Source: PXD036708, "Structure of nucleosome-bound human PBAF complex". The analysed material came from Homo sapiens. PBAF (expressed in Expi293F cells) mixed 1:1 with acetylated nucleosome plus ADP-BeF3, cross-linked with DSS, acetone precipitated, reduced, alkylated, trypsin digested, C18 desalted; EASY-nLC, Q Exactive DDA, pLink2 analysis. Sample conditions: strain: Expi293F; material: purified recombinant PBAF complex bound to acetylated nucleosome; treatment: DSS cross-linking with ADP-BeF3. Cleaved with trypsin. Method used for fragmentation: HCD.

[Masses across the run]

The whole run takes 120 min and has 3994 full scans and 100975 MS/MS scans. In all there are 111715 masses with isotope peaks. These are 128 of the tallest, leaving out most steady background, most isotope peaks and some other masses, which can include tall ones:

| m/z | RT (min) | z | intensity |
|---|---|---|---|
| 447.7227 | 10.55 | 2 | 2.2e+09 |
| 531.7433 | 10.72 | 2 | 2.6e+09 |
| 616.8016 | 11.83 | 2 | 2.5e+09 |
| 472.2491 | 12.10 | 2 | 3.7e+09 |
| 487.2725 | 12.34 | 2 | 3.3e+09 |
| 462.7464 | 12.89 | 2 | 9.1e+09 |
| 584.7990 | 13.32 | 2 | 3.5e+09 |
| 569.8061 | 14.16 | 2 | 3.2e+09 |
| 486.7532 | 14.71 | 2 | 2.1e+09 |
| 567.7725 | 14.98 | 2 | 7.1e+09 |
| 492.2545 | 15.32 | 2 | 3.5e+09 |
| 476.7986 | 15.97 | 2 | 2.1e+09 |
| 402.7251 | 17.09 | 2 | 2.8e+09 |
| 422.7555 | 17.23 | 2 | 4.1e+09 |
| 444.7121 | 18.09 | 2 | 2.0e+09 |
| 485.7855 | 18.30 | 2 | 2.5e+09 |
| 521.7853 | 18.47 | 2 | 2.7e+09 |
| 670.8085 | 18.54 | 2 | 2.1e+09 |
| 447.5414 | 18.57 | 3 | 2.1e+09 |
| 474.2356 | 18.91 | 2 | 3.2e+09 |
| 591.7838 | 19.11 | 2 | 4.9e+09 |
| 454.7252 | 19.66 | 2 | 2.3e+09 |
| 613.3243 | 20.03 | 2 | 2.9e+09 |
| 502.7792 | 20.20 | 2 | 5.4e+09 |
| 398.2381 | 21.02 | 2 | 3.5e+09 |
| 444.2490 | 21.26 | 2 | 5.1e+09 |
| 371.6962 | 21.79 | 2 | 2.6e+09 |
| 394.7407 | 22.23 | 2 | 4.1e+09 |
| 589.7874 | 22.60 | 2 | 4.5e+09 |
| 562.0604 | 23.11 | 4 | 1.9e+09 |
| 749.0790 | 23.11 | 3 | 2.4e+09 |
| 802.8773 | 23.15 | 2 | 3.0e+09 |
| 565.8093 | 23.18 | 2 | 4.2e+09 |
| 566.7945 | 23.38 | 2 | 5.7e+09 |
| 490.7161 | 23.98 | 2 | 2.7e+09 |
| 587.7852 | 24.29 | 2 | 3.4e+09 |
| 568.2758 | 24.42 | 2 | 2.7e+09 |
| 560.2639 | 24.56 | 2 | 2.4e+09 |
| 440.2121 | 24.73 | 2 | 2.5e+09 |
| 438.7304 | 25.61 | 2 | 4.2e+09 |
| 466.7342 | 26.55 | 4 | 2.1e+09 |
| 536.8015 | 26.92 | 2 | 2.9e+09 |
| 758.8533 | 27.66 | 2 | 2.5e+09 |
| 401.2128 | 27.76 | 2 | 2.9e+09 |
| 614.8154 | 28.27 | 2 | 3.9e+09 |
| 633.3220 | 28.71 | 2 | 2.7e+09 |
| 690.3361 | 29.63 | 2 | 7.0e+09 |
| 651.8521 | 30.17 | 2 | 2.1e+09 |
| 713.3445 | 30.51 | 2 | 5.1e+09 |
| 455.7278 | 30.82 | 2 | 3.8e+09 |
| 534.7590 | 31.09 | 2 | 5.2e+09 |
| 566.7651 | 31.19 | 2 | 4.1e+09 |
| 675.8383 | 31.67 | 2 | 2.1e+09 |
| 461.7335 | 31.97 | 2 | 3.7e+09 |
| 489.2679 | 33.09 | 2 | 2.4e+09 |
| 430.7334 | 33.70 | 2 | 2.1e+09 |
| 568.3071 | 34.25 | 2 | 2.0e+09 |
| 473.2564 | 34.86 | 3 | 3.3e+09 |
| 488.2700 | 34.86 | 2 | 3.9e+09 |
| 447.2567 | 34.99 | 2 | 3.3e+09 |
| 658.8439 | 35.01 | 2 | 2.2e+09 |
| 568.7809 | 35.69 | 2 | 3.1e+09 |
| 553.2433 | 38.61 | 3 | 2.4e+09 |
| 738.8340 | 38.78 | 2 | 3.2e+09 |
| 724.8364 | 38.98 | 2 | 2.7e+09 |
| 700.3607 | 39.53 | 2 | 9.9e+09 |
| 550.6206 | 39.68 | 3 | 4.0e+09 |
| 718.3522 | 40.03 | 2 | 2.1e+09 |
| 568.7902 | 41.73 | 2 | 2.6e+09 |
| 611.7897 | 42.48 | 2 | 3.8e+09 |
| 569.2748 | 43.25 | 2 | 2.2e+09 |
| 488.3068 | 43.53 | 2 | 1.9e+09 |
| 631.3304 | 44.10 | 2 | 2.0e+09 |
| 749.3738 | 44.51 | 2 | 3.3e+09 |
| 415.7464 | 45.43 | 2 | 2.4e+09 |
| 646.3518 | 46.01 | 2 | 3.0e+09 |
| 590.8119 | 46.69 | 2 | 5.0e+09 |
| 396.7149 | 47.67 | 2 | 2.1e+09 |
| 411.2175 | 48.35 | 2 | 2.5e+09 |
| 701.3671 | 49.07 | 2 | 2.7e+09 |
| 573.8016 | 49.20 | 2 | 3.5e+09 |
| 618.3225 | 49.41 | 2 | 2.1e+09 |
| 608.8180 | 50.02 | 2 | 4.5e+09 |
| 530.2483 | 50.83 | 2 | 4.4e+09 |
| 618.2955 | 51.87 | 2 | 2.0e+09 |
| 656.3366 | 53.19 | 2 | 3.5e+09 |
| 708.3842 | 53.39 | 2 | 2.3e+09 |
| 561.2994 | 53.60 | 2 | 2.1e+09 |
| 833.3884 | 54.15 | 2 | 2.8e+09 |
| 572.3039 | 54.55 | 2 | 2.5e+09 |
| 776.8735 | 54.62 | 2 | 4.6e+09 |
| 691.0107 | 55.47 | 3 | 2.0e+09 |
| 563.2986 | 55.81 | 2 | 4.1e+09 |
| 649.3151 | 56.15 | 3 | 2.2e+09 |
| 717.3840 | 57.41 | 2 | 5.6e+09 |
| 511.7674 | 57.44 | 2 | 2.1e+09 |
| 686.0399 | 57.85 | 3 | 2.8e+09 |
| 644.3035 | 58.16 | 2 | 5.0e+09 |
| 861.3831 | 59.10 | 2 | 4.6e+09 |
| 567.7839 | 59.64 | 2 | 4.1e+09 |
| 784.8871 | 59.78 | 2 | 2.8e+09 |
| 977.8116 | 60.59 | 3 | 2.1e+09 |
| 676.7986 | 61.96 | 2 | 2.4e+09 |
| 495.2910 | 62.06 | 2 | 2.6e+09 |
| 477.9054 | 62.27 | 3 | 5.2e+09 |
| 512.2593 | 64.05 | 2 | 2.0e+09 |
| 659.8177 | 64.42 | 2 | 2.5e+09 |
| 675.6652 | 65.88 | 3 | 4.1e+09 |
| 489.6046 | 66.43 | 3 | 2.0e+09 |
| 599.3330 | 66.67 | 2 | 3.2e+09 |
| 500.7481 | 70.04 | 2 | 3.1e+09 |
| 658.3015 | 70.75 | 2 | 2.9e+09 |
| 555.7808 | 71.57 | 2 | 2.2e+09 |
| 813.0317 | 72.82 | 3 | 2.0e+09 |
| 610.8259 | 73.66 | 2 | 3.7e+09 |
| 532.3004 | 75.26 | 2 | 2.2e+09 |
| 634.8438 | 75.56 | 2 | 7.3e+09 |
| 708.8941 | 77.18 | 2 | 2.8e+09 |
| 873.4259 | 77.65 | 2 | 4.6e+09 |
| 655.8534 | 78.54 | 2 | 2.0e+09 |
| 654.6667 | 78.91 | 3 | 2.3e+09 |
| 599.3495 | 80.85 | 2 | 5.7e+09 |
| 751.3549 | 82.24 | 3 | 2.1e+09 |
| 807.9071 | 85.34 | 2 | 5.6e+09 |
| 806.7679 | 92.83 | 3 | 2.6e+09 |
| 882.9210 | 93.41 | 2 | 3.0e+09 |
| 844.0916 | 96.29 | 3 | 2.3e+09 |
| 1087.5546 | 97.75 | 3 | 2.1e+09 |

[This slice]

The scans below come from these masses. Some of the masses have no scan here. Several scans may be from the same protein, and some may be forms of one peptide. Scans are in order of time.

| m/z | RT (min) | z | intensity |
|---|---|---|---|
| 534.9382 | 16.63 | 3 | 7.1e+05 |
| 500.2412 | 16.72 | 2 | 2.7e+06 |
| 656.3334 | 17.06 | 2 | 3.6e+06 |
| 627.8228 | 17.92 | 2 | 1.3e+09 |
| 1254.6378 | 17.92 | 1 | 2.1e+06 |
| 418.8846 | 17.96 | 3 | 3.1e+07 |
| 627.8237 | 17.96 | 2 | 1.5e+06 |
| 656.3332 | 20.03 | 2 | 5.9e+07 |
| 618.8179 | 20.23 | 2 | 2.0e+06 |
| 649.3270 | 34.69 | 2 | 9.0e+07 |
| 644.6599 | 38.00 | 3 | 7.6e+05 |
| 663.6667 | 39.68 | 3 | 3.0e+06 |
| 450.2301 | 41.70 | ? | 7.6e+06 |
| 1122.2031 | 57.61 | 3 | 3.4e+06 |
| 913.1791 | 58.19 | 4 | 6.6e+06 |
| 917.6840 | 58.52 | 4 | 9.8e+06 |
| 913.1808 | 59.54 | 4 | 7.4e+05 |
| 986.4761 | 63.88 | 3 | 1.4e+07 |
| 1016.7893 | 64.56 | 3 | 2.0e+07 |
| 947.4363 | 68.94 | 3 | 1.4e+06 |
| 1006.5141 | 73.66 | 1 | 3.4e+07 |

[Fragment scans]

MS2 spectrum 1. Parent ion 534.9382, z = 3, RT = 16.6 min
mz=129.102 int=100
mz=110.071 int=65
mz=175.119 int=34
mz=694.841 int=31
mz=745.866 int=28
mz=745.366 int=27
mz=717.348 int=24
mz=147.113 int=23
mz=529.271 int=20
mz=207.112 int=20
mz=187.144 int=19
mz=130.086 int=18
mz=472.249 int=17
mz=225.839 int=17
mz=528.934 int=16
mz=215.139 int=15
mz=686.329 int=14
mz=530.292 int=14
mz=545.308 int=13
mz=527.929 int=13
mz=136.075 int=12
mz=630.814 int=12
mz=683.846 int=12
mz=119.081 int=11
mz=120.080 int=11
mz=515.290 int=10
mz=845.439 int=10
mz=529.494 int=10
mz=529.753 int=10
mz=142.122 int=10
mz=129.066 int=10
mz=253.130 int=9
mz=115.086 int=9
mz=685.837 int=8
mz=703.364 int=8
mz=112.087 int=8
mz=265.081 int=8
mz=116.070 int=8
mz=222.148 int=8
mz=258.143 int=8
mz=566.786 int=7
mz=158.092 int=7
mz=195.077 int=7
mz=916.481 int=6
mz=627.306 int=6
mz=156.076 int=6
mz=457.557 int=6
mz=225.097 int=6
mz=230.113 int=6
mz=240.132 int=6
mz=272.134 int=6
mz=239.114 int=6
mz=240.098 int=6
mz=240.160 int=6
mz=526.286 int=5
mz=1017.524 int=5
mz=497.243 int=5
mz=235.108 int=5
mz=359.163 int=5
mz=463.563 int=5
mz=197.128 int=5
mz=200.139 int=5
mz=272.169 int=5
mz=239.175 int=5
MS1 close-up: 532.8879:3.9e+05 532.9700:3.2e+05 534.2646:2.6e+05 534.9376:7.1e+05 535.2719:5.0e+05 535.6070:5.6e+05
Peak annotations:
| m/z | ion |
|---|---|
| 175.119 | y1 +R |
| 545.308 | y4 +QLE |
| 717.348 | y6 +GD |
| 845.439 | y7 +K |
| 916.481 | y8 +A |
| 1017.524 | y9 +T |
| 566.786 | y10²⁺ +D |
| 630.814 | y11²⁺ +Q |
| 694.841 | y12²⁺ +Q |
| 463.563 | y12³⁺ |
| 745.366 | y13²⁺ +T |
| 497.243 | y13³⁺ |
| 215.139 | b2 +IT |
| 472.249 | b9²⁺ |
| 529.753 | b10²⁺ +D |
| 158.092 | y1-NH3 |
| 685.837 | y12-H2O²⁺ |
| 686.329 | y12-NH3²⁺ |
| 197.128 | b2-H2O |
| 187.144 | a2 |
| 528.934 | prec-H2O³⁺ |
| 529.271 | prec-NH3³⁺ |
| 112.087 | imm(R-NH3) |
| 745.866 | y13²⁺ M+1 |
Matches: {"ITQQDTAKGDQLER": 0.99}

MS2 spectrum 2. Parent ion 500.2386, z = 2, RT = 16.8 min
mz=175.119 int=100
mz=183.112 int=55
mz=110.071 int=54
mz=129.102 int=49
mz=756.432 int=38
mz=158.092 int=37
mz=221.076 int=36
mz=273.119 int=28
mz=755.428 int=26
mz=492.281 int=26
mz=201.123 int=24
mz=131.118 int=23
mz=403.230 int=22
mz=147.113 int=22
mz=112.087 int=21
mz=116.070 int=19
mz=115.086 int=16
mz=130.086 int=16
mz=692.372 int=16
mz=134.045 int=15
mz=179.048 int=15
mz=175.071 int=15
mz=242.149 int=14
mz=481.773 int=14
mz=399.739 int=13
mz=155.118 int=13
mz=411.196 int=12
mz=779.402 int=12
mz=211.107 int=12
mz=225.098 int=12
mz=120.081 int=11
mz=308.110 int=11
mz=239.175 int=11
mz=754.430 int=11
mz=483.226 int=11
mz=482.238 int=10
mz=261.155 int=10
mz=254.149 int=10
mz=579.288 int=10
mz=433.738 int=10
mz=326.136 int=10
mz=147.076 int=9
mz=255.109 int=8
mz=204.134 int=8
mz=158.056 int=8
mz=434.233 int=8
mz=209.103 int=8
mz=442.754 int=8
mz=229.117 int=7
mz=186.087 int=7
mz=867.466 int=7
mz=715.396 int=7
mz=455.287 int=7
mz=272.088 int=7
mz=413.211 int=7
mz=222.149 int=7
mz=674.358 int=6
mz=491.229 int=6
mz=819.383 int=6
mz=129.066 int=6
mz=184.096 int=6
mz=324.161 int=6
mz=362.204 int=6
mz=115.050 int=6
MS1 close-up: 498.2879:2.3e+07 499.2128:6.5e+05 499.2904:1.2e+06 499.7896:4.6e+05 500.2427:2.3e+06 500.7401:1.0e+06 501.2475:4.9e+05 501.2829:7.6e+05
Peak annotations:
| m/z | ion |
|---|---|
| 134.045 | y1 +D |
| 221.076 | y2 +S |
| 308.110 | y3 +S |
| 411.196 | b4 |
| 579.288 | b6 +PA |
| 692.372 | b7 +L |
| 779.402 | b8 +S |
| 674.358 | b7-H2O |
| 110.071 | imm(H) |
Matches: {"VSHSPALSSD": 0.90}

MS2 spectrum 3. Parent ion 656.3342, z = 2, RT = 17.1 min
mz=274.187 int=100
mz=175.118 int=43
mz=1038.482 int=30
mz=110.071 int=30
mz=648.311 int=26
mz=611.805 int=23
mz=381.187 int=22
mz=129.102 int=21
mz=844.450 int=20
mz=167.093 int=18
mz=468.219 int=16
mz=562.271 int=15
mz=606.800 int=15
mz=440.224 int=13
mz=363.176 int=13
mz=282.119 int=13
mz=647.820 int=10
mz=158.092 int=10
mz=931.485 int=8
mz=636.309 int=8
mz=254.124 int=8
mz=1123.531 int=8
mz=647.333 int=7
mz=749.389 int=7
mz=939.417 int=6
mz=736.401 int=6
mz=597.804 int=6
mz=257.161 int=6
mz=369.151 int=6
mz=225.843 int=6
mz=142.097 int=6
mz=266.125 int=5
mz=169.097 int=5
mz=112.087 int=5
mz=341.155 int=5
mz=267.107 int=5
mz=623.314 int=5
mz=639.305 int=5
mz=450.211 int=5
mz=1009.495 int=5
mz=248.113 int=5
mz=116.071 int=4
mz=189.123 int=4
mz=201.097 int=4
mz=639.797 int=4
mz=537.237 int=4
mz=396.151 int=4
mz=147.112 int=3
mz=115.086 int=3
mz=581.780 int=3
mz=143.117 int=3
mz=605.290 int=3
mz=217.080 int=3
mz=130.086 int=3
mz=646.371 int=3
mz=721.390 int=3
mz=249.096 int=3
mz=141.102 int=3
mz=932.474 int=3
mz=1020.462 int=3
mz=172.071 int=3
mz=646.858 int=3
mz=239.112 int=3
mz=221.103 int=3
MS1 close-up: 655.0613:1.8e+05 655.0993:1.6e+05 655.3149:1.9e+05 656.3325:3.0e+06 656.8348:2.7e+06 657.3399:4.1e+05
Peak annotations:
| m/z | ion |
|---|---|
| 175.118 | y1 +R |
| 274.187 | y2 +V |
| 844.450 | y8 |
| 931.485 | y9 +S |
| 606.800 | y11²⁺ +SH(cam) |
| 381.187 | b3 +VSH(cam) |
| 468.219 | b4 +S |
| 636.309 | b6 +PA |
| 749.389 | b7 +L |
| 1038.482 | b10 +SSD |
| 158.092 | y1-NH3 |
| 257.161 | y2-NH3 |
| 169.097 | b2-H2O |
| 363.176 | b3-H2O |
| 450.211 | b4-H2O |
| 1020.462 | b10-H2O |
| 440.224 | a4 |
| 647.333 | prec-H2O²⁺ |
| 647.820 | prec-NH3²⁺ |
| 254.124 | internal SH(cam)-CO |
| 282.119 | internal SH(cam) |
| 369.151 | internal SH(cam)S |
| 110.071 | imm(H) |
| 112.087 | imm(R-NH3) |
Matches: {"VSH(cam)SPALSSDVR": 0.75, "none of these": 0.25}

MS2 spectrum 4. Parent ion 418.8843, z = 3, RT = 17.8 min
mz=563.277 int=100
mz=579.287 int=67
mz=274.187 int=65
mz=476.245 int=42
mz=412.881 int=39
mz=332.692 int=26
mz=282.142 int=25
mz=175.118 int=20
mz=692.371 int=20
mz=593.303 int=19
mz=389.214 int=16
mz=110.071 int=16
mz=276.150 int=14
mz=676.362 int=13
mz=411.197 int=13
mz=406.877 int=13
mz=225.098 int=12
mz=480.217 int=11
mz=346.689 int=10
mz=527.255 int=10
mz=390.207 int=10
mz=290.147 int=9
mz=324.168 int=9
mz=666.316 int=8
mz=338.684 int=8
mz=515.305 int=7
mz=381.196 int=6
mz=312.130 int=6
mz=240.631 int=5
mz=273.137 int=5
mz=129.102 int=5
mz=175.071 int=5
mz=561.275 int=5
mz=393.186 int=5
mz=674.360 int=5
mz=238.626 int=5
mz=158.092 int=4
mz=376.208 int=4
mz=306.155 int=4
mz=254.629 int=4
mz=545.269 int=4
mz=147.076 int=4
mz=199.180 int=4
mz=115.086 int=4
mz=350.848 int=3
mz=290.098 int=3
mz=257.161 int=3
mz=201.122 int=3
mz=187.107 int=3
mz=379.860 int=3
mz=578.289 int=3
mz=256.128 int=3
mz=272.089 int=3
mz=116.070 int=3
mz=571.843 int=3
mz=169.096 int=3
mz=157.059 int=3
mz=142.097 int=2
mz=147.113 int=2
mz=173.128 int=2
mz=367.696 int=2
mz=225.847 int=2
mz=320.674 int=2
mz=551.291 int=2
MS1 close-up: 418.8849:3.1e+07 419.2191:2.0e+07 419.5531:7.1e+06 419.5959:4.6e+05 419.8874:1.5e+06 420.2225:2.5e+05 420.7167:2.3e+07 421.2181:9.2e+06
Compared with scan 2, the neutral mass is about 255.17 Da heavier. The peaks in common include scan 2's b4, b6 and b7. Shifted by that mass: scan 2's y1 to 389.214 (y3 here), y2 to 476.245 (y4 here), y3 to 563.277 (y5 here).
Peak annotations:
| m/z | ion |
|---|---|
| 175.118 | y1 +R |
| 274.187 | y2 +V |
| 389.214 | y3 +D |
| 476.245 | y4 +S |
| 238.626 | y4²⁺ |
| 563.277 | y5 +S |
| 282.142 | y5²⁺ |
| 676.362 | y6 +L |
| 338.684 | y6²⁺ |
| 578.289 | y11²⁺ |
| 187.107 | b2 +VS |
| 324.168 | b3 +H |
| 411.197 | b4 +S |
| 254.629 | b5²⁺ +P |
| 579.287 | b6 +A |
| 290.147 | b6²⁺ |
| 692.371 | b7 +L |
| 346.689 | b7²⁺ |
| 390.207 | b8²⁺ +S |
| 158.092 | y1-NH3 |
| 257.161 | y2-NH3 |
| 545.269 | y5-H2O |
| 273.137 | y5-H2O²⁺ |
| 169.096 | b2-H2O |
| 306.155 | b3-H2O |
| 393.186 | b4-H2O |
| 561.275 | b6-H2O |
| 674.360 | b7-H2O |
| 381.196 | b8-H2O²⁺ |
| 551.291 | a6 |
| 412.881 | prec-H2O³⁺ |
| 147.076 | internal SS-CO |
| 157.059 | internal SS-H2O |
| 173.128 | internal LS-CO |
| 175.071 | internal SS |
| 201.122 | internal LS |
| 225.098 | internal SH |
| 256.128 | internal SPA |
| 272.089 | internal SSD-H2O |
| 290.098 | internal SSD |
| 312.130 | internal SHS |
| 110.071 | imm(H) |
Matches: {"VSHSPALSSDVR": 0.99}

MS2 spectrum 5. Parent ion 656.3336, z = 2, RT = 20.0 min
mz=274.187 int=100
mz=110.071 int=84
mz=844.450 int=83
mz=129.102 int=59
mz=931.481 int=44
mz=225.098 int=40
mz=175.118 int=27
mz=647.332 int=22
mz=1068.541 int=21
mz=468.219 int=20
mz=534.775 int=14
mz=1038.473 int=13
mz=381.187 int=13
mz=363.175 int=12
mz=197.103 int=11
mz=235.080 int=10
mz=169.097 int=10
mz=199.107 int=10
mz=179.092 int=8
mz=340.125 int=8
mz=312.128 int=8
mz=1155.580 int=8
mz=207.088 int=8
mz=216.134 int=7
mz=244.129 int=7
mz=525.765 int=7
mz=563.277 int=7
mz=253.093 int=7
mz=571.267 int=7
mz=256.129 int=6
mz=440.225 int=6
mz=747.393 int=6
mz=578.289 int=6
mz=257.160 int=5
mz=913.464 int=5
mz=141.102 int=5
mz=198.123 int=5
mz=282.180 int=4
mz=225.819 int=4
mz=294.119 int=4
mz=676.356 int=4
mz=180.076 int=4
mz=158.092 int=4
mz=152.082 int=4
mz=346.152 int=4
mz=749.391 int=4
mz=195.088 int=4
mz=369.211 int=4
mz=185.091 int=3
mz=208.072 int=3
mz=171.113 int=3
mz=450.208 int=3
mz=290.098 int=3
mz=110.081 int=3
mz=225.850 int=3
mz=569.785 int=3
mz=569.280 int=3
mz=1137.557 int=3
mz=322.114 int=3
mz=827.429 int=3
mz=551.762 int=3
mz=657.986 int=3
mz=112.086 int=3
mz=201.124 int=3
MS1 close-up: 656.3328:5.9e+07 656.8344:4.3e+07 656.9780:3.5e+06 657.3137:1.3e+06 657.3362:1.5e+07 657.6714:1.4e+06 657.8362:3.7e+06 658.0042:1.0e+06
Compared with scan 4, the neutral mass is about 57.02 Da heavier. Recurring here: that scan's y1, y2, y5, y6 and y11²⁺. Moved by the same mass: scan 4's b2 to 244.129, b3 to 381.187, b4 to 468.219, b7 to 749.391.
Peak annotations:
| m/z | ion |
|---|---|
| 175.118 | y1 +R |
| 274.187 | y2 +V |
| 563.277 | y5 +SSD |
| 676.356 | y6 +L |
| 747.393 | y7 +A |
| 844.450 | y8 +P |
| 931.481 | y9 +S |
| 1068.541 | y10 +H |
| 534.775 | y10²⁺ |
| 1155.580 | y11 +S |
| 578.289 | y11²⁺ |
| 244.129 | b2 +(cam)-VS |
| 381.187 | b3 +H |
| 468.219 | b4 +S |
| 749.391 | b7 +PAL |
| 1038.473 | b10 +SSD |
| 1137.557 | b11 +V |
| 569.280 | b11²⁺ |
| 158.092 | y1-NH3 |
| 257.160 | y2-NH3 |
| 827.429 | y8-NH3 |
| 913.464 | y9-H2O |
| 525.765 | y10-H2O²⁺ |
| 363.175 | b3-H2O |
| 450.208 | b4-H2O |
| 129.102 | a1 |
| 216.134 | a2 |
| 440.225 | a4 |
| 647.332 | prec-H2O²⁺ |
| 141.102 | internal PA-CO |
| 169.097 | internal PA |
| 185.091 | internal SP |
| 197.103 | internal SH-CO |
| 201.124 | internal LS |
| 207.088 | internal SH-H2O |
| 225.098 | internal SH |
| 256.129 | internal SPA |
| 282.180 | internal PAL |
| 290.098 | internal SSD |
| 294.119 | internal SHS-H2O |
| 312.128 | internal SHS |
| 369.211 | internal SPAL |
| 571.267 | internal PALSSD |
| 110.071 | imm(H) |
| 112.086 | imm(R-NH3) |
| 569.785 | b11²⁺ M+1 |
Matches: {"(cam)-VSHSPALSSDVR": 0.80, "none of these": 0.20}

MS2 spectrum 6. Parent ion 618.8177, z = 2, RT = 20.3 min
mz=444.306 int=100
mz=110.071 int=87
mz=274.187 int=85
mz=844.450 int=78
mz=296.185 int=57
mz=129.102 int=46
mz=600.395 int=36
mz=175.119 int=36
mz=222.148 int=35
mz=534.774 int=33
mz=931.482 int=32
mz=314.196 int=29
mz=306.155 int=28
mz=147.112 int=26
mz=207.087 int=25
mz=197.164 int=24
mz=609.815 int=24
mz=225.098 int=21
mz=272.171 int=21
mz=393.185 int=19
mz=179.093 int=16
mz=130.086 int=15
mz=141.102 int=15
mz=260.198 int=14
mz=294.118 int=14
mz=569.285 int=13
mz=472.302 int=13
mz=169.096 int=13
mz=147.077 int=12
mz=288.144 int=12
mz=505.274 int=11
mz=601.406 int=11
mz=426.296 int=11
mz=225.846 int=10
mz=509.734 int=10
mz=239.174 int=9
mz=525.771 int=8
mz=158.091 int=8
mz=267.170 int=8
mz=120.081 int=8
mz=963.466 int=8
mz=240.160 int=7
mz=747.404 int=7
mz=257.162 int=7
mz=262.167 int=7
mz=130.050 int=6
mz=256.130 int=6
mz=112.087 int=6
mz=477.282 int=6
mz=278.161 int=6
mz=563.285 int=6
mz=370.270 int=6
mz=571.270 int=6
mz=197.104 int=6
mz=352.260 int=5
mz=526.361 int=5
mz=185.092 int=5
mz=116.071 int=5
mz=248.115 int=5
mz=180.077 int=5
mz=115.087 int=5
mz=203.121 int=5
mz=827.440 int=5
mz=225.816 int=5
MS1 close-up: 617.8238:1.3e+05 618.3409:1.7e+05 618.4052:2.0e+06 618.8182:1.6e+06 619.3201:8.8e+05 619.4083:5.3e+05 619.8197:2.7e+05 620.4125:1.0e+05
Relative to scan 4, the neutral mass is about 18.01 Da lighter. Recurring here: that scan's y1, y2 and y5. Moved by the same mass, divided by the ion's charge: that scan's b2 to 169.096, b3 to 306.155, b4 to 393.185, y11²⁺ to 569.285.
Peak annotations:
| m/z | ion |
|---|---|
| 175.119 | y1 +R |
| 274.187 | y2 +V |
| 563.285 | y5 +SSD |
| 747.404 | y7 +AL |
| 844.450 | y8 +P |
| 931.482 | y9 +S |
| 534.774 | y10²⁺ +H |
| 569.285 | y11²⁺ +S(-h2o) |
| 169.096 | b2 +VS(-h2o) |
| 306.155 | b3 +H |
| 393.185 | b4 +S |
| 158.091 | y1-NH3 |
| 257.162 | y2-NH3 |
| 525.771 | y10-H2O²⁺ |
| 288.144 | b3-H2O |
| 141.102 | a2 |
| 278.161 | a3 |
| 609.815 | prec-H2O²⁺ |
| 179.093 | internal S(-h2o)H-CO |
| 185.092 | internal SP |
| 197.104 | internal HS-CO |
| 207.087 | internal S(-h2o)H |
| 225.098 | internal HS |
| 256.130 | internal SPA |
| 294.118 | internal S(-h2o)HS |
| 571.270 | internal PALSSD |
| 110.071 | imm(H) |
| 112.087 | imm(R-NH3) |
Matches: {"VS(-h2o)HSPALSSDVR": 0.90}

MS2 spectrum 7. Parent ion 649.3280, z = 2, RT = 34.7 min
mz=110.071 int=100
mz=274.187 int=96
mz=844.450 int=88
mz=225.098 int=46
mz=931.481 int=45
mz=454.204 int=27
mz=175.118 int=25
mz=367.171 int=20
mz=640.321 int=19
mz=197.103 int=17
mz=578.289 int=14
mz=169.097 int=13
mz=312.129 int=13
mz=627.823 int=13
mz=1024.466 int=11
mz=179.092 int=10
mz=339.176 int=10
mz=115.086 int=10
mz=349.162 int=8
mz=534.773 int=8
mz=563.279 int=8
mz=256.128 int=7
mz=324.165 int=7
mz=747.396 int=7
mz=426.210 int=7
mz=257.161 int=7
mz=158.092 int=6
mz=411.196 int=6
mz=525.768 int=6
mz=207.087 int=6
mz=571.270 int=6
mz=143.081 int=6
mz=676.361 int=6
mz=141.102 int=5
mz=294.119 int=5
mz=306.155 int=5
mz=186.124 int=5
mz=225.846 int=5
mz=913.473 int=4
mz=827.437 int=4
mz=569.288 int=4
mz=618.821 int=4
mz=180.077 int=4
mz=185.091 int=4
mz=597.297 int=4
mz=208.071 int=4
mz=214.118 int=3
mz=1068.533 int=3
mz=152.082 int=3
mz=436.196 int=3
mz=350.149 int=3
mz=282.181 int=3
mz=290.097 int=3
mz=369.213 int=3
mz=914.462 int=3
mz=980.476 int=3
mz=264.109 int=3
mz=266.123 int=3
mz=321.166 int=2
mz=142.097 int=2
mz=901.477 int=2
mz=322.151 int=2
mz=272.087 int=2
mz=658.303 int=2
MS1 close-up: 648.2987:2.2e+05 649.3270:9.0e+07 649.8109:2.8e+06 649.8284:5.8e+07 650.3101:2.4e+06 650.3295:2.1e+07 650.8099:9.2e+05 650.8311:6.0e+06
Against scan 4, the neutral mass is about 43.01 Da heavier. Recurring here: that scan's y1, y2, y5, y6 and y11²⁺. Shifted by that mass: scan 4's b3 to 367.171, b4 to 454.204.
Peak annotations:
| m/z | ion |
|---|---|
| 175.118 | y1 +R |
| 274.187 | y2 +V |
| 563.279 | y5 +SSD |
| 676.361 | y6 +L |
| 747.396 | y7 +A |
| 844.450 | y8 +P |
| 931.481 | y9 +S |
| 1068.533 | y10 +H |
| 534.773 | y10²⁺ |
| 578.289 | y11²⁺ +S |
| 143.081 | b1 +(carb)-V |
| 367.171 | b3 +SH |
| 454.204 | b4 +S |
| 1024.466 | b10 |
| 158.092 | y1-NH3 |
| 257.161 | y2-NH3 |
| 913.473 | y9-H2O |
| 914.462 | y9-NH3 |
| 525.768 | y10-H2O²⁺ |
| 569.288 | y11-H2O²⁺ |
| 349.162 | b3-H2O |
| 436.196 | b4-H2O |
| 115.086 | a1 |
| 339.176 | a3 |
| 426.210 | a4 |
| 640.321 | prec-H2O²⁺ |
| 141.102 | internal PA-CO |
| 169.097 | internal PA |
| 185.091 | internal SP |
| 197.103 | internal SH-CO |
| 207.087 | internal SH-H2O |
| 225.098 | internal SH |
| 256.128 | internal SPA |
| 272.087 | internal SSD-H2O |
| 282.181 | internal PAL |
| 290.097 | internal SSD |
| 294.119 | internal SHS-H2O |
| 312.129 | internal SHS |
| 322.151 | internal HSP |
| 369.213 | internal SPAL |
| 571.270 | internal PALSSD |
| 110.071 | imm(H) |
Matches: {"(carb)-VSHSPALSSDVR": 0.85, "none of these": 0.15}

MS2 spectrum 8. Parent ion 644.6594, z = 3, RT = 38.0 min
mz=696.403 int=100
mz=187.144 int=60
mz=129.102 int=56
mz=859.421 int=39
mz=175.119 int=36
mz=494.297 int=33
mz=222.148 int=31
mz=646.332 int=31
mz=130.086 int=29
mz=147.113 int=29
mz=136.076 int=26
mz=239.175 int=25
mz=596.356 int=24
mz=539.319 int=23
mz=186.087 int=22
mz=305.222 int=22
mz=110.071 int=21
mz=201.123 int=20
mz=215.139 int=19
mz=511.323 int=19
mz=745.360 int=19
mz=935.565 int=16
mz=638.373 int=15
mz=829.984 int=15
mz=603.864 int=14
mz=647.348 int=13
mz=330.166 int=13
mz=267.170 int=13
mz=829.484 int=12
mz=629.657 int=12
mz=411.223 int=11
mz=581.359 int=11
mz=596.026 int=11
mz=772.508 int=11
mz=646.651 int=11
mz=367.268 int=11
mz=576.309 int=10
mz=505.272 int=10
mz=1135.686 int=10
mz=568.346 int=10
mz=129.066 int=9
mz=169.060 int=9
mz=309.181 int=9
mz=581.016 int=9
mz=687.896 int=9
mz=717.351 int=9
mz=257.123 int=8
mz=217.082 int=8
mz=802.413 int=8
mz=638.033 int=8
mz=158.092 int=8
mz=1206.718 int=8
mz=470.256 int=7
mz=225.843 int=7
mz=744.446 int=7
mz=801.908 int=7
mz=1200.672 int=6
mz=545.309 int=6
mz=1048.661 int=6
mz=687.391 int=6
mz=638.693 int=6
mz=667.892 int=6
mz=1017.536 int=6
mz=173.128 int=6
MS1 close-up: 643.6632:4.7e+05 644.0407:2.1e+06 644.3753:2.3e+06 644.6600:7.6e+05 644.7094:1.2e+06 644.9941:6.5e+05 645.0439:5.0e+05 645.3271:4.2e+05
Relative to scan 1, the neutral mass is about 329.16 Da heavier. The peaks in common include that scan's y1, y4, y6, y9 and y13²⁺. Moved by the same mass, divided by the ion's charge: that scan's y12²⁺ to 859.421 (y15²⁺ here).
Peak annotations:
| m/z | ion |
|---|---|
| 175.119 | y1 +R |
| 545.309 | y4 +QLE |
| 717.351 | y6 +GD |
| 1017.536 | y9 +TAK |
| 745.360 | y13²⁺ |
| 801.908 | y14²⁺ +I |
| 859.421 | y15²⁺ +D |
| 215.139 | b2 +TL |
| 330.166 | b3 +D |
| 158.092 | y1-NH3 |
| 187.144 | a2 |
| 802.413 | y14²⁺ M+1 |
Matches: {"TLDITQQDTAKGDQLER": 0.90}

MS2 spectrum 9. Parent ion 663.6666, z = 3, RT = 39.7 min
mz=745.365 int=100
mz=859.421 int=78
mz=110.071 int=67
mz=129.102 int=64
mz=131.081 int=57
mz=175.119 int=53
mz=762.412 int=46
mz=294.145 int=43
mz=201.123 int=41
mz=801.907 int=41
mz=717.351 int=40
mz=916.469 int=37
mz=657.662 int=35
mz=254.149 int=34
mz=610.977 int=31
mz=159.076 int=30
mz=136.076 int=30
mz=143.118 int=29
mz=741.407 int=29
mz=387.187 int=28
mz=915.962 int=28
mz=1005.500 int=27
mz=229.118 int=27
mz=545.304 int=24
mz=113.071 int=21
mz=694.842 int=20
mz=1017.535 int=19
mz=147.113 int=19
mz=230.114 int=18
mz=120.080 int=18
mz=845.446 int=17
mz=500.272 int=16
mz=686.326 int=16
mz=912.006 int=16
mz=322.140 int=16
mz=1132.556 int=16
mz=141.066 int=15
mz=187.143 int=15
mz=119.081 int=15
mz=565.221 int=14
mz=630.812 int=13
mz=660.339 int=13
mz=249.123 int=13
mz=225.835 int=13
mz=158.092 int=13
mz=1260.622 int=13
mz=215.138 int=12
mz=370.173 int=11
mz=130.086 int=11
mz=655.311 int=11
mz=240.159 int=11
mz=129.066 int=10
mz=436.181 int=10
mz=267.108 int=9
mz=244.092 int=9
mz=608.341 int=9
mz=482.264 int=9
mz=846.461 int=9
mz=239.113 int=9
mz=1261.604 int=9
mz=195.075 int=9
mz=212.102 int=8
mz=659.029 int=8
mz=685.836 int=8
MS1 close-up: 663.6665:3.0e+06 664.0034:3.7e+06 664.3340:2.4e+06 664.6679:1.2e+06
Against scan 8, the neutral mass is about 57.02 Da heavier. Recurring here: that scan's y1, y4, y6, y9, y13²⁺, y14²⁺ and y15²⁺. Moved by the same mass: scan 8's b3 to 387.187 (b4 here).
Peak annotations:
| m/z | ion |
|---|---|
| 175.119 | y1 +R |
| 545.304 | y4 +QLE |
| 717.351 | y6 +GD |
| 845.446 | y7 +K |
| 1017.535 | y9 +TA |
| 1132.556 | y10 +D |
| 1260.622 | y11 +Q |
| 630.812 | y11²⁺ |
| 694.842 | y12²⁺ +Q |
| 745.365 | y13²⁺ +T |
| 801.907 | y14²⁺ +I |
| 859.421 | y15²⁺ +D |
| 915.962 | y16²⁺ +L |
| 610.977 | y16³⁺ |
| 159.076 | b2 +GT |
| 387.187 | b4 +LD |
| 500.272 | b5 +I |
| 158.092 | y1-NH3 |
| 685.836 | y12-H2O²⁺ |
| 686.326 | y12-NH3²⁺ |
| 141.066 | b2-H2O |
| 254.149 | b3-H2O |
| 482.264 | b5-H2O |
| 131.081 | a2 |
| 657.662 | prec-H2O³⁺ |
| 187.143 | internal TL-CO |
| 201.123 | internal LD-CO |
| 212.102 | internal TQ-H2O |
| 215.138 | internal TL |
| 229.118 | internal LD |
| 230.114 | internal TQ |
| 244.092 | internal QD |
| 916.469 | y16²⁺ M+1 |
Matches: {"GTLDITQQDTAKGDQLER": 0.99}

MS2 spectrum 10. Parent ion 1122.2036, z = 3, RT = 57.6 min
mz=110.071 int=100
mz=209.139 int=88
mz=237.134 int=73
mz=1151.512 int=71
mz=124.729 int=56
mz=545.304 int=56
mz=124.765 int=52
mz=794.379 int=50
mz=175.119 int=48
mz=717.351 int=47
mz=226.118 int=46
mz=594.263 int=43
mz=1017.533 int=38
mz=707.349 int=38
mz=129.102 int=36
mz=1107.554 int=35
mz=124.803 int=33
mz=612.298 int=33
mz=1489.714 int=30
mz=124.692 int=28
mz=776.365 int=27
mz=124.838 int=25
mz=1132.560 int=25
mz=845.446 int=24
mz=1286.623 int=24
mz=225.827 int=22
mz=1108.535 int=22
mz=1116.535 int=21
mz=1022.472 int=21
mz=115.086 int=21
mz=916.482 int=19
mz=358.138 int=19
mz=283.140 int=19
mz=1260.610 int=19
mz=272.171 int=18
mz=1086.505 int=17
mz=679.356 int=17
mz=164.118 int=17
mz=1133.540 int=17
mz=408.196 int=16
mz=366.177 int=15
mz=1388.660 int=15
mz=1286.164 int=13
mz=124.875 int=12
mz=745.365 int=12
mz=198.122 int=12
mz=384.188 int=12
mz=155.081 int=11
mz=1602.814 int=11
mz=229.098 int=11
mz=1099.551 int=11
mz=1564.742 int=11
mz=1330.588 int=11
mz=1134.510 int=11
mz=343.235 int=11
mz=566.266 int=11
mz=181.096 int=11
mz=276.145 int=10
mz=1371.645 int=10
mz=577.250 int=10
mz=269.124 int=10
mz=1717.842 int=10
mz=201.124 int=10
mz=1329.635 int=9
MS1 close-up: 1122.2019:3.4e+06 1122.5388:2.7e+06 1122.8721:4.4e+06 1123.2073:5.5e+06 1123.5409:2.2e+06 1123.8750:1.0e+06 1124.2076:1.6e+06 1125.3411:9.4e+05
Relative to scan 9, this peptide measures about 1375.61 Da heavier. The peaks in common include that scan's y1, y4, y6, y7, y9, y10, y11 and y13²⁺.
Peak annotations:
| m/z | ion |
|---|---|
| 175.119 | y1 +R |
| 545.304 | y4 +QLE |
| 717.351 | y6 +GD |
| 845.446 | y7 +K |
| 916.482 | y8 +A |
| 1017.533 | y9 +T |
| 1132.560 | y10 +D |
| 1260.610 | y11 +Q |
| 1489.714 | y13 +TQ |
| 745.365 | y13²⁺ |
| 1602.814 | y14 +I |
| 1717.842 | y15 +D |
| 1107.554 | y20²⁺ |
| 1329.635 | y24²⁺ |
| 1564.742 | y29²⁺ |
| 237.134 | b2 +HV |
| 408.196 | b4 +GN |
| 594.263 | b6 +GE |
| 707.349 | b7 +I |
| 794.379 | b8 +S |
| 1022.472 | b10 +PM |
| 1151.512 | b11 +E |
| 1371.645 | y12-NH3 |
| 276.145 | b3-H2O |
| 776.365 | b8-H2O |
| 209.139 | a2 |
| 566.266 | a6 |
| 679.356 | a7 |
| 1116.535 | prec-NH3³⁺ |
| 198.122 | internal PQ-CO |
| 201.124 | internal IS |
| 226.118 | internal PQ |
| 283.140 | internal PQG |
| 358.138 | internal GNGE |
| 384.188 | internal PQGT |
| 612.298 | internal PQGTLD |
| 110.071 | imm(H) |
Matches: {"HVGNGEISPMEPQGTLDITQQDTAKGDQLER": 0.99}

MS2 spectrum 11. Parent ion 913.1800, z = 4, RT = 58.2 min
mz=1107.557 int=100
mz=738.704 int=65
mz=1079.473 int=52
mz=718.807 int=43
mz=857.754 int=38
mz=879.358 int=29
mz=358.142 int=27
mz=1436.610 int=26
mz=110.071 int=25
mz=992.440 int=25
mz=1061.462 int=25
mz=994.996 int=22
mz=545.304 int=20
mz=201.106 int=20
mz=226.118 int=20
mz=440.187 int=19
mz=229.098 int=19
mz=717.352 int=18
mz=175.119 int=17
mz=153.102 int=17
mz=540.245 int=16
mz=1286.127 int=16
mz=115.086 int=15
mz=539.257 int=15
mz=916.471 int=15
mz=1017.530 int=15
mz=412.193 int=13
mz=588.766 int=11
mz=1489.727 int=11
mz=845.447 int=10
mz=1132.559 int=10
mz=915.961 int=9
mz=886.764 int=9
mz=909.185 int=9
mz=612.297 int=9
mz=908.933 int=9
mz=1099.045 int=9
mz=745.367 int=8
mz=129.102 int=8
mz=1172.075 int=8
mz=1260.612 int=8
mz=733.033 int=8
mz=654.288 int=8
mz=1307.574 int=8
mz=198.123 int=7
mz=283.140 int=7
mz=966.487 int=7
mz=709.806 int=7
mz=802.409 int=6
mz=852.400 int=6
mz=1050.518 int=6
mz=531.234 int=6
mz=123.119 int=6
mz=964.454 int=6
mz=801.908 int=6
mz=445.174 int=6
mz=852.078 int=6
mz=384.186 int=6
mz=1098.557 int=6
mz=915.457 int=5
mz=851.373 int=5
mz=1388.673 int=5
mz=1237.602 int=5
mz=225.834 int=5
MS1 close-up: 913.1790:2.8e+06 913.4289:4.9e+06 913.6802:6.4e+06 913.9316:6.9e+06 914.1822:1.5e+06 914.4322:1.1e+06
Compared with scan 10, this peptide measures about 285.10 Da heavier. The peaks in common include scan 10's y6, y7, y9, y10, y11, y13, y13²⁺ and y20²⁺. Moved by the same mass: scan 10's b6 to 879.358 (b9 here), b7 to 992.440 (b10 here), b8 to 1079.473 (b11 here), b10 to 1307.574 (b13 here), b11 to 1436.610 (b14 here).
Peak annotations:
| m/z | ion |
|---|---|
| 175.119 | y1 +R |
| 545.304 | y4 +QLE |
| 717.352 | y6 +GD |
| 845.447 | y7 +K |
| 1017.530 | y9 +TA |
| 1132.559 | y10 +D |
| 1260.612 | y11 +Q |
| 1388.673 | y12 +Q |
| 1489.727 | y13 +T |
| 745.367 | y13²⁺ |
| 801.908 | y14²⁺ +I |
| 915.961 | y16²⁺ +LD |
| 966.487 | y17²⁺ +T |
| 994.996 | y18²⁺ +G |
| 1107.557 | y20²⁺ +PQ |
| 738.704 | y20³⁺ |
| 1172.075 | y21²⁺ +E |
| 1237.602 | y22²⁺ +M |
| 1286.127 | y23²⁺ +P |
| 857.754 | y23³⁺ |
| 886.764 | y24³⁺ +S |
| 440.187 | b4 |
| 539.257 | b5 +V |
| 879.358 | b9 |
| 992.440 | b10 +I |
| 1079.473 | b11 +S |
| 540.245 | b11²⁺ |
| 588.766 | b12²⁺ +P |
| 1307.574 | b13 +M |
| 654.288 | b13²⁺ |
| 1436.610 | b14 +E |
| 718.807 | b14²⁺ |
| 1050.518 | y19-NH3²⁺ |
| 1098.557 | y20-H2O²⁺ |
| 1099.045 | y20-NH3²⁺ |
| 1061.462 | b11-H2O |
| 531.234 | b11-H2O²⁺ |
| 709.806 | b14-H2O²⁺ |
| 851.373 | b17-NH3²⁺ |
| 412.193 | a4 |
| 964.454 | a10 |
| 908.933 | prec-NH3⁴⁺ |
| 198.123 | internal PQ-CO |
| 201.106 | internal PM-CO |
| 226.118 | internal PQ |
| 229.098 | internal PM |
| 283.140 | internal PQG |
| 358.142 | internal PME |
| 384.186 | internal PQGT |
| 445.174 | internal SPME |
| 612.297 | internal PQGTLD |
| 110.071 | imm(H) |
| 802.409 | y14²⁺ M+1 |
| 909.185 | prec-NH3⁴⁺ M+1 |
Matches: {"TSNHVGN(-nh3)GEISPMEPQGTLDITQQDTAKGDQLER": 0.70, "none of these": 0.30}

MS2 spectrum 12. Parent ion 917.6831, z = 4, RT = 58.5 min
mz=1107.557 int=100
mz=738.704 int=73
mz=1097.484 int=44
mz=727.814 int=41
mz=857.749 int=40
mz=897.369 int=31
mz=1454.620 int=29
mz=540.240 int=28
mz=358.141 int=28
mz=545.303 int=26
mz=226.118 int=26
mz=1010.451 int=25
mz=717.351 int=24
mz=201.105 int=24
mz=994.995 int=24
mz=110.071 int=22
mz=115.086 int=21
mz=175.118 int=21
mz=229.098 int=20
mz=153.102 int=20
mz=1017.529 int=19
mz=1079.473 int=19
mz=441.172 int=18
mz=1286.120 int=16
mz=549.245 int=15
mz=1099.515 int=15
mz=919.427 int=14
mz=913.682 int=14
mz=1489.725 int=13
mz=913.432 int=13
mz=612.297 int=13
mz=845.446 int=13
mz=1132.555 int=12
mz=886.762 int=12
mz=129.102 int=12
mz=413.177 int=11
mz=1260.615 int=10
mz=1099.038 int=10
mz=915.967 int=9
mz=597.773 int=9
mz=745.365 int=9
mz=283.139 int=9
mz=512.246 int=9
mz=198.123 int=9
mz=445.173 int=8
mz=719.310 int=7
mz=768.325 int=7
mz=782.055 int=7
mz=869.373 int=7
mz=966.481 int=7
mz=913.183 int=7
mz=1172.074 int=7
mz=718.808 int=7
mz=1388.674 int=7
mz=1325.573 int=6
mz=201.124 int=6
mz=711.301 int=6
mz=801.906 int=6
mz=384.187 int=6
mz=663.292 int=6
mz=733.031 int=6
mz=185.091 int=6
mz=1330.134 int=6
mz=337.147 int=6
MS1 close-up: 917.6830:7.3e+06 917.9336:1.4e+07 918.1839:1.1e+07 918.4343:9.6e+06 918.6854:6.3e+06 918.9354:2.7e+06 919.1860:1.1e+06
Against scan 10, this peptide measures about 303.11 Da heavier. Shared peaks include scan 10's y6, y7, y9, y10, y11, y13, y13²⁺ and y20²⁺. Shifted by that mass: scan 10's b2 to 540.240 (b5 here), b4 to 711.301 (b7 here), b6 to 897.369 (b9 here), b7 to 1010.451 (b10 here), b8 to 1097.484 (b11 here).
Peak annotations:
| m/z | ion |
|---|---|
| 175.118 | y1 +R |
| 545.303 | y4 +QLE |
| 717.351 | y6 +GD |
| 845.446 | y7 +K |
| 1017.529 | y9 +TA |
| 1132.555 | y10 +D |
| 1260.615 | y11 +Q |
| 1388.674 | y12 +Q |
| 1489.725 | y13 +T |
| 745.365 | y13²⁺ |
| 801.906 | y14²⁺ +I |
| 915.967 | y16²⁺ +LD |
| 966.481 | y17²⁺ +T |
| 994.995 | y18²⁺ +G |
| 1107.557 | y20²⁺ +PQ |
| 738.704 | y20³⁺ |
| 1172.074 | y21²⁺ +E |
| 1286.120 | y23²⁺ +PM |
| 857.749 | y23³⁺ |
| 886.762 | y24³⁺ +S |
| 441.172 | b4 |
| 540.240 | b5 +V |
| 711.301 | b7 +GN |
| 768.325 | b8 +G |
| 897.369 | b9 +E |
| 1010.451 | b10 +I |
| 1097.484 | b11 +S |
| 549.245 | b11²⁺ |
| 597.773 | b12²⁺ +P |
| 1325.573 | b13 +M |
| 663.292 | b13²⁺ |
| 1454.620 | b14 +E |
| 727.814 | b14²⁺ |
| 1099.038 | y20-NH3²⁺ |
| 1079.473 | b11-H2O |
| 718.808 | b14-H2O²⁺ |
| 413.177 | a4 |
| 512.246 | a5 |
| 869.373 | a9 |
| 913.183 | prec-H2O⁴⁺ |
| 913.432 | prec-NH3⁴⁺ |
| 185.091 | internal SP |
| 198.123 | internal PQ-CO |
| 201.105 | internal PM-CO |
| 201.124 | internal IS |
| 226.118 | internal PQ |
| 229.098 | internal PM |
| 283.139 | internal PQG |
| 358.141 | internal PME |
| 384.187 | internal PQGT |
| 445.173 | internal SPME |
| 612.297 | internal PQGTLD |
| 110.071 | imm(H) |
| 719.310 | b14-H2O²⁺ M+1 |
| 913.682 | prec-NH3⁴⁺ M+1 |
Matches: {"TSN(deam)HVGNGEISPMEPQGTLDITQQDTAKGDQLER": 0.90}

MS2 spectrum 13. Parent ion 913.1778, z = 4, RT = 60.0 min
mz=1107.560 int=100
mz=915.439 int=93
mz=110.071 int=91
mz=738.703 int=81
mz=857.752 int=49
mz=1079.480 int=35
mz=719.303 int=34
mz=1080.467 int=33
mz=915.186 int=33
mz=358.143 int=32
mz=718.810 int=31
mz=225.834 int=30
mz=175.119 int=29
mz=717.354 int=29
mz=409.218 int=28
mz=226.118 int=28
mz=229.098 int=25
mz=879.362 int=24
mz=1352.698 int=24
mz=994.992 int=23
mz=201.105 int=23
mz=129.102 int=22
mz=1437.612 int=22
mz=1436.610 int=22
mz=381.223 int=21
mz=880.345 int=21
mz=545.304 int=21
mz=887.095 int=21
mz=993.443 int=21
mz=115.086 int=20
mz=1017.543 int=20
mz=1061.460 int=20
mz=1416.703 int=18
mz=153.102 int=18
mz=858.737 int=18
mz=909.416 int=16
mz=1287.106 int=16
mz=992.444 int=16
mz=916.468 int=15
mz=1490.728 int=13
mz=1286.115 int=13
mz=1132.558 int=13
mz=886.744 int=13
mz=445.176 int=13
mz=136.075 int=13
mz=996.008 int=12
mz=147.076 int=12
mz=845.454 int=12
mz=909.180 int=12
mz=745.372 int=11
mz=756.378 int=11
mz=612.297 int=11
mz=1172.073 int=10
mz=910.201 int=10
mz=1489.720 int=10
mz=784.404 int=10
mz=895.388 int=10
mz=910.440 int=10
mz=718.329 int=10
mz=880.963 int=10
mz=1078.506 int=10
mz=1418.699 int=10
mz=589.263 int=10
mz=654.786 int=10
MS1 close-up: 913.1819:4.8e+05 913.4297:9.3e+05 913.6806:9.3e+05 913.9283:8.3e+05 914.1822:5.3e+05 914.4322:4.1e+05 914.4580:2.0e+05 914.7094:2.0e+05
Peak annotations:
| m/z | ion |
|---|---|
| 175.119 | y1 +R |
| 545.304 | y4 +QLE |
| 717.354 | y6 +GD |
| 845.454 | y7 +K |
| 916.468 | y8 +A |
| 1017.543 | y9 +T |
| 1132.558 | y10 +D |
| 1489.720 | y13 +TQQ |
| 745.372 | y13²⁺ |
| 994.992 | y18²⁺ |
| 1107.560 | y20²⁺ +PQ |
| 738.703 | y20³⁺ |
| 1172.073 | y21²⁺ +E |
| 1286.115 | y23²⁺ +PM |
| 857.752 | y23³⁺ |
| 879.362 | b9 |
| 992.444 | b10 +I |
| 1079.480 | b11 +S |
| 1436.610 | b14 +PME |
| 718.810 | b14²⁺ |
| 1078.506 | b31³⁺ |
| 1061.460 | b11-H2O |
| 201.105 | internal PM-CO |
| 226.118 | internal PQ |
| 229.098 | internal PM |
| 358.143 | internal PME |
| 445.176 | internal SPME |
| 612.297 | internal PQGTLD |
| 110.071 | imm(H) |
| 1437.612 | b14 M+1 |
| 1490.728 | y13 M+1 |
Matches: {"TSN(-nh3)HVGNGEISPMEPQGTLDITQQDTAKGDQLER": 0.20, "TSNHVGN(-nh3)GEISPMEPQGTLDITQQDTAKGDQLER": 0.20, "none of these": 0.60}

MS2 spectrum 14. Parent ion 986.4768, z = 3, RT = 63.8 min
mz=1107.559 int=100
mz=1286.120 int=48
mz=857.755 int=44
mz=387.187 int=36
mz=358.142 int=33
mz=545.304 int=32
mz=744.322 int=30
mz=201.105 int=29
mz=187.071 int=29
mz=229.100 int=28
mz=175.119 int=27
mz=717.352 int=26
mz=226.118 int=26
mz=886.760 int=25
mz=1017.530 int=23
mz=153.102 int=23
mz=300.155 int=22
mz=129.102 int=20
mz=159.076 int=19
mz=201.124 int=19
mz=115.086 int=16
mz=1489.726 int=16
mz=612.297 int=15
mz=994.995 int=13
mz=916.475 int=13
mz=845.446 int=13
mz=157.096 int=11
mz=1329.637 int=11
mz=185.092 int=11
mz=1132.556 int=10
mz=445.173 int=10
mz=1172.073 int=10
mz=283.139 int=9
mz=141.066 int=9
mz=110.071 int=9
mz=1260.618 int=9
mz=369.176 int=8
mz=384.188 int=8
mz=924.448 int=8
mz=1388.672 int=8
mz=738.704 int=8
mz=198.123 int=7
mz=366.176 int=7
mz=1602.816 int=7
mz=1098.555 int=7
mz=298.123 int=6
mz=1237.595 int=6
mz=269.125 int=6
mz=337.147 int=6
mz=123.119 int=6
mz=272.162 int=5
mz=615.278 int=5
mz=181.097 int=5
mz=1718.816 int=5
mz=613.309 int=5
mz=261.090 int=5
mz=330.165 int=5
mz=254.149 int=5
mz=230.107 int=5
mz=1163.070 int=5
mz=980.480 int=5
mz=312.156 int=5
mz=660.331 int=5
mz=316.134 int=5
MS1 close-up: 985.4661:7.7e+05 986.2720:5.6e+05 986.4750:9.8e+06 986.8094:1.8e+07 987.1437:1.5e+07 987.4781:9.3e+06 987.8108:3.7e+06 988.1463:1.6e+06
Relative to scan 10, this peptide measures about 407.18 Da lighter. Recurring here: that scan's y8, y9, y10, y11, y13, y14, y20²⁺ and y24²⁺. Shifted by that mass: that scan's b10 to 615.278 (b6 here), b11 to 744.322 (b7 here).
Peak annotations:
| m/z | ion |
|---|---|
| 175.119 | y1 +R |
| 545.304 | y4 +QLE |
| 660.331 | y5 +D |
| 717.352 | y6 +G |
| 845.446 | y7 +K |
| 916.475 | y8 +A |
| 1017.530 | y9 +T |
| 1132.556 | y10 +D |
| 1260.618 | y11 +Q |
| 1388.672 | y12 +Q |
| 1489.726 | y13 +T |
| 1602.816 | y14 +I |
| 994.995 | y18²⁺ |
| 1107.559 | y20²⁺ +PQ |
| 1172.073 | y21²⁺ +E |
| 1237.595 | y22²⁺ +M |
| 1286.120 | y23²⁺ +P |
| 1329.637 | y24²⁺ +S |
| 886.760 | y24³⁺ |
| 924.448 | y25³⁺ +I |
| 187.071 | b2 +GE |
| 300.155 | b3 +I |
| 387.187 | b4 +S |
| 615.278 | b6 +PM |
| 744.322 | b7 +E |
| 1098.555 | y20-H2O²⁺ |
| 1163.070 | y21-H2O²⁺ |
| 369.176 | b4-H2O |
| 159.076 | a2 |
| 272.162 | a3 |
| 980.480 | prec-H2O³⁺ |
| 157.096 | internal SP-CO |
| 185.092 | internal SP |
| 198.123 | internal PQ-CO |
| 201.105 | internal PM-CO |
| 201.124 | internal IS |
| 226.118 | internal PQ |
| 229.100 | internal PM |
| 261.090 | internal ME |
| 283.139 | internal PQG |
| 298.123 | internal SPM-H2O |
| 312.156 | internal EIS-H2O |
| 316.134 | internal SPM |
| 330.165 | internal EIS |
| 358.142 | internal PME |
| 384.188 | internal PQGT |
| 445.173 | internal SPME |
| 612.297 | internal PQGTLD |
Matches: {"GEISPMEPQGTLDITQQDTAKGDQLER": 0.99}

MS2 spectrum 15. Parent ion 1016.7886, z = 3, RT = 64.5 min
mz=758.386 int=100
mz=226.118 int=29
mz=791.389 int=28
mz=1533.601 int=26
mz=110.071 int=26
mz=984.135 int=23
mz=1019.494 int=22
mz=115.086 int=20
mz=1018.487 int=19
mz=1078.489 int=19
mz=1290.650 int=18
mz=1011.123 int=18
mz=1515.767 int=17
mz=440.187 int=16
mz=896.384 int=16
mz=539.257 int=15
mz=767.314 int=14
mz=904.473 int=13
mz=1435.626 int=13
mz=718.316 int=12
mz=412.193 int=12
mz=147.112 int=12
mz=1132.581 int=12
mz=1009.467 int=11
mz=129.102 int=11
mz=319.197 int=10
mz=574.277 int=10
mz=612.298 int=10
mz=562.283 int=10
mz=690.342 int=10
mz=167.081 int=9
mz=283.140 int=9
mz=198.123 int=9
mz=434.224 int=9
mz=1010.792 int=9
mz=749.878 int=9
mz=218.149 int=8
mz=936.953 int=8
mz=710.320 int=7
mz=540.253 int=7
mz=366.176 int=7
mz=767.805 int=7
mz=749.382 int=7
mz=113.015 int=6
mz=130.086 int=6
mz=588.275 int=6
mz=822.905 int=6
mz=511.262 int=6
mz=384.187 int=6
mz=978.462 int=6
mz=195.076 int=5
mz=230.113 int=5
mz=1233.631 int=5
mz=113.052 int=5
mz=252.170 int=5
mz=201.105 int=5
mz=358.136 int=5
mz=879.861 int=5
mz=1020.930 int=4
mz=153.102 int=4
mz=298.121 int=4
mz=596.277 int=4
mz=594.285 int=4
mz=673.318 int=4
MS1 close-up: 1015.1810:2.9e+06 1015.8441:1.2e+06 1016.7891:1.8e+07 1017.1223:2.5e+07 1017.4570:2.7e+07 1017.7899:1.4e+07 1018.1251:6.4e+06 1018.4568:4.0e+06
Peak annotations:
| m/z | ion |
|---|---|
| 147.112 | y1 +K |
| 218.149 | y2 +A |
| 319.197 | y3 +T |
| 434.224 | y4 +D |
| 562.283 | y5 +Q |
| 690.342 | y6 +Q |
| 791.389 | y7 +T |
| 904.473 | y8 +I |
| 1019.494 | y9 +D |
| 1132.581 | y10 +L |
| 1233.631 | y11 +T |
| 1290.650 | y12 +G |
| 1515.767 | y14 +PQ |
| 758.386 | y14²⁺ |
| 822.905 | y15²⁺ +E |
| 936.953 | y17²⁺ +PM |
| 440.187 | b4 |
| 539.257 | b5 +V |
| 596.277 | b6 +G |
| 710.320 | b7 +N |
| 896.384 | b9 +GE |
| 1009.467 | b10 +I |
| 1533.601 | b14 |
| 879.861 | b16²⁺ +PQ |
| 129.102 | y1-H2O |
| 130.086 | y1-NH3 |
| 673.318 | y6-NH3 |
| 749.382 | y14-H2O²⁺ |
| 749.878 | y14-NH3²⁺ |
| 1078.489 | b11-H3PO4 |
| 588.275 | b12-H3PO4²⁺ |
| 1435.626 | b14-H3PO4 |
| 718.316 | b14-H3PO4²⁺ |
| 412.193 | a4 |
| 511.262 | a5 |
| 984.135 | prec-H3PO4³⁺ |
| 1010.792 | prec-H2O³⁺ |
| 1011.123 | prec-NH3³⁺ |
| 198.123 | internal PQ-CO |
| 226.118 | internal PQ |
| 230.113 | internal TQ |
| 283.140 | internal PQG |
| 358.136 | internal GNGE |
| 384.187 | internal PQGT |
| 612.298 | internal PQGTLD |
| 110.071 | imm(H) |
Matches: {"TSNHVGNGEIS(ph)PMEPQGTLDITQQDTAK": 0.99}

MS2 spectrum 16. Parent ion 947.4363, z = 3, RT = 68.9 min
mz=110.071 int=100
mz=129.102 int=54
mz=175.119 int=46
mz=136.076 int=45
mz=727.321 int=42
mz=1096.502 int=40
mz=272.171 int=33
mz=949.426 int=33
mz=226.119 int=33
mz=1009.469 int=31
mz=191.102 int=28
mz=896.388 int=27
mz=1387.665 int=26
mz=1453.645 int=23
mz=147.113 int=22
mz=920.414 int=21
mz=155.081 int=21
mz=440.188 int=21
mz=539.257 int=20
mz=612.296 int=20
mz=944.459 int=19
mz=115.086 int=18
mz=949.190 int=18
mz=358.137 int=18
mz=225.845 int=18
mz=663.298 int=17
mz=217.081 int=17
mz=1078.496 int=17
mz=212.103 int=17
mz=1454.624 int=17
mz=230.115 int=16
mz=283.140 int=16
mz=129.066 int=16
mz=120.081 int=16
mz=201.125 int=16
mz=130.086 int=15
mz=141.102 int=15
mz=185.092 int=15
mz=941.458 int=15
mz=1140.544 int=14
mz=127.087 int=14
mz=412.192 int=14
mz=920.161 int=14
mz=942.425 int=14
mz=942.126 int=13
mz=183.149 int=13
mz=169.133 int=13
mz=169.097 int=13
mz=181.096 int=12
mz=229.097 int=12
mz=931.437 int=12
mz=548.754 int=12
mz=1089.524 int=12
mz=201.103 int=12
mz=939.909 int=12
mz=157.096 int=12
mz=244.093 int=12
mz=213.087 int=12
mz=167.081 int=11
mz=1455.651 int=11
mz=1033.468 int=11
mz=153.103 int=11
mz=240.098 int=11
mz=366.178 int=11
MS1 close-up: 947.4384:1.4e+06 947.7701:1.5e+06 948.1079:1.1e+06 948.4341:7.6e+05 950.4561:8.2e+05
Against scan 15, the neutral mass is about 208.06 Da lighter. Recurring here: scan 15's b4, b5, b9 and b10.
Peak annotations:
| m/z | ion |
|---|---|
| 191.102 | y2 +TA |
| 663.298 | y6 |
| 1387.665 | y13 |
| 440.188 | b4 |
| 539.257 | b5 +V |
| 896.388 | b9 |
| 1009.469 | b10 +I |
| 1096.502 | b11 +S |
| 548.754 | b11²⁺ |
| 1453.645 | b14 +PME |
| 727.321 | b14²⁺ |
| 1089.524 | b21²⁺ |
| 1078.496 | b11-H2O |
| 412.192 | a4 |
| 283.140 | internal PQG |
| 358.137 | internal GNGE |
| 612.296 | internal PQGTLD |
| 110.071 | imm(H) |
Matches: {"TSNHVGNGEISPMEPQGTLDITQQDTA": 0.90}

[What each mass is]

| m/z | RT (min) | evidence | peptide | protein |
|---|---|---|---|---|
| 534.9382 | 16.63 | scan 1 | ITQQDTAKGDQLER | ARID2 |
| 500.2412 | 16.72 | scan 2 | VSHSPALSSD | ARID2 |
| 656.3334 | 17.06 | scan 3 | VSH(cam)SPALSSDVR (uncertain) | ARID2, if the peptide is right |
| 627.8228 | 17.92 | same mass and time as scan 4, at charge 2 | VSHSPALSSDVR | ARID2 |
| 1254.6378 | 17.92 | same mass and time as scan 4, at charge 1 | VSHSPALSSDVR | ARID2 |
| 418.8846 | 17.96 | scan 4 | VSHSPALSSDVR | ARID2 |
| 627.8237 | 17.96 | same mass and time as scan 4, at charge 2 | VSHSPALSSDVR | ARID2 |
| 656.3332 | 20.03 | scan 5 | (cam)-VSHSPALSSDVR (uncertain) | ARID2, if the peptide is right |
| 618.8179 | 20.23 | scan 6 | VS(-h2o)HSPALSSDVR | ARID2 |
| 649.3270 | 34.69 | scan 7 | (carb)-VSHSPALSSDVR | ARID2 |
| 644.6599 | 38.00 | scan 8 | TLDITQQDTAKGDQLER | ARID2 |
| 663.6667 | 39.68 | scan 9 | GTLDITQQDTAKGDQLER | ARID2 |
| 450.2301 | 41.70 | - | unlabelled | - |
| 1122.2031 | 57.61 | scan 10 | HVGNGEISPMEPQGTLDITQQDTAKGDQLER | ARID2 |
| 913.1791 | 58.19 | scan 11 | TSNHVGN(-nh3)GEISPMEPQGTLDITQQDTAKGDQLER (uncertain) | ARID2, if the peptide is right |
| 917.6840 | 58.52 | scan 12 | TSN(deam)HVGNGEISPMEPQGTLDITQQDTAKGDQLER | ARID2 |
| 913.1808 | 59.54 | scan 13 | TSN(-nh3)HVGNGEISPMEPQGTLDITQQDTAKGDQLER (only a guess) | ARID2, if the peptide is right |
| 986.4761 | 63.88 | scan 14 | GEISPMEPQGTLDITQQDTAKGDQLER | ARID2 |
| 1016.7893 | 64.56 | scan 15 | TSNHVGNGEIS(ph)PMEPQGTLDITQQDTAK | ARID2 |
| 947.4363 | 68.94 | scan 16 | TSNHVGNGEISPMEPQGTLDITQQDTA | ARID2 |
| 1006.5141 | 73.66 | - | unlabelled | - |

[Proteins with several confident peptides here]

- Scans 1, 2, 4, 6, 7, 8, 9, 10, 12, 14, 15 and 16: 10 peptides of AT-rich interactive domain-containing protein 2 (ARID2, Q68CP9). These scans cover residues 1381-1414 and 1493-1504 of its 1835 residues. Scans 3, 5, 11 and 13 may belong here too.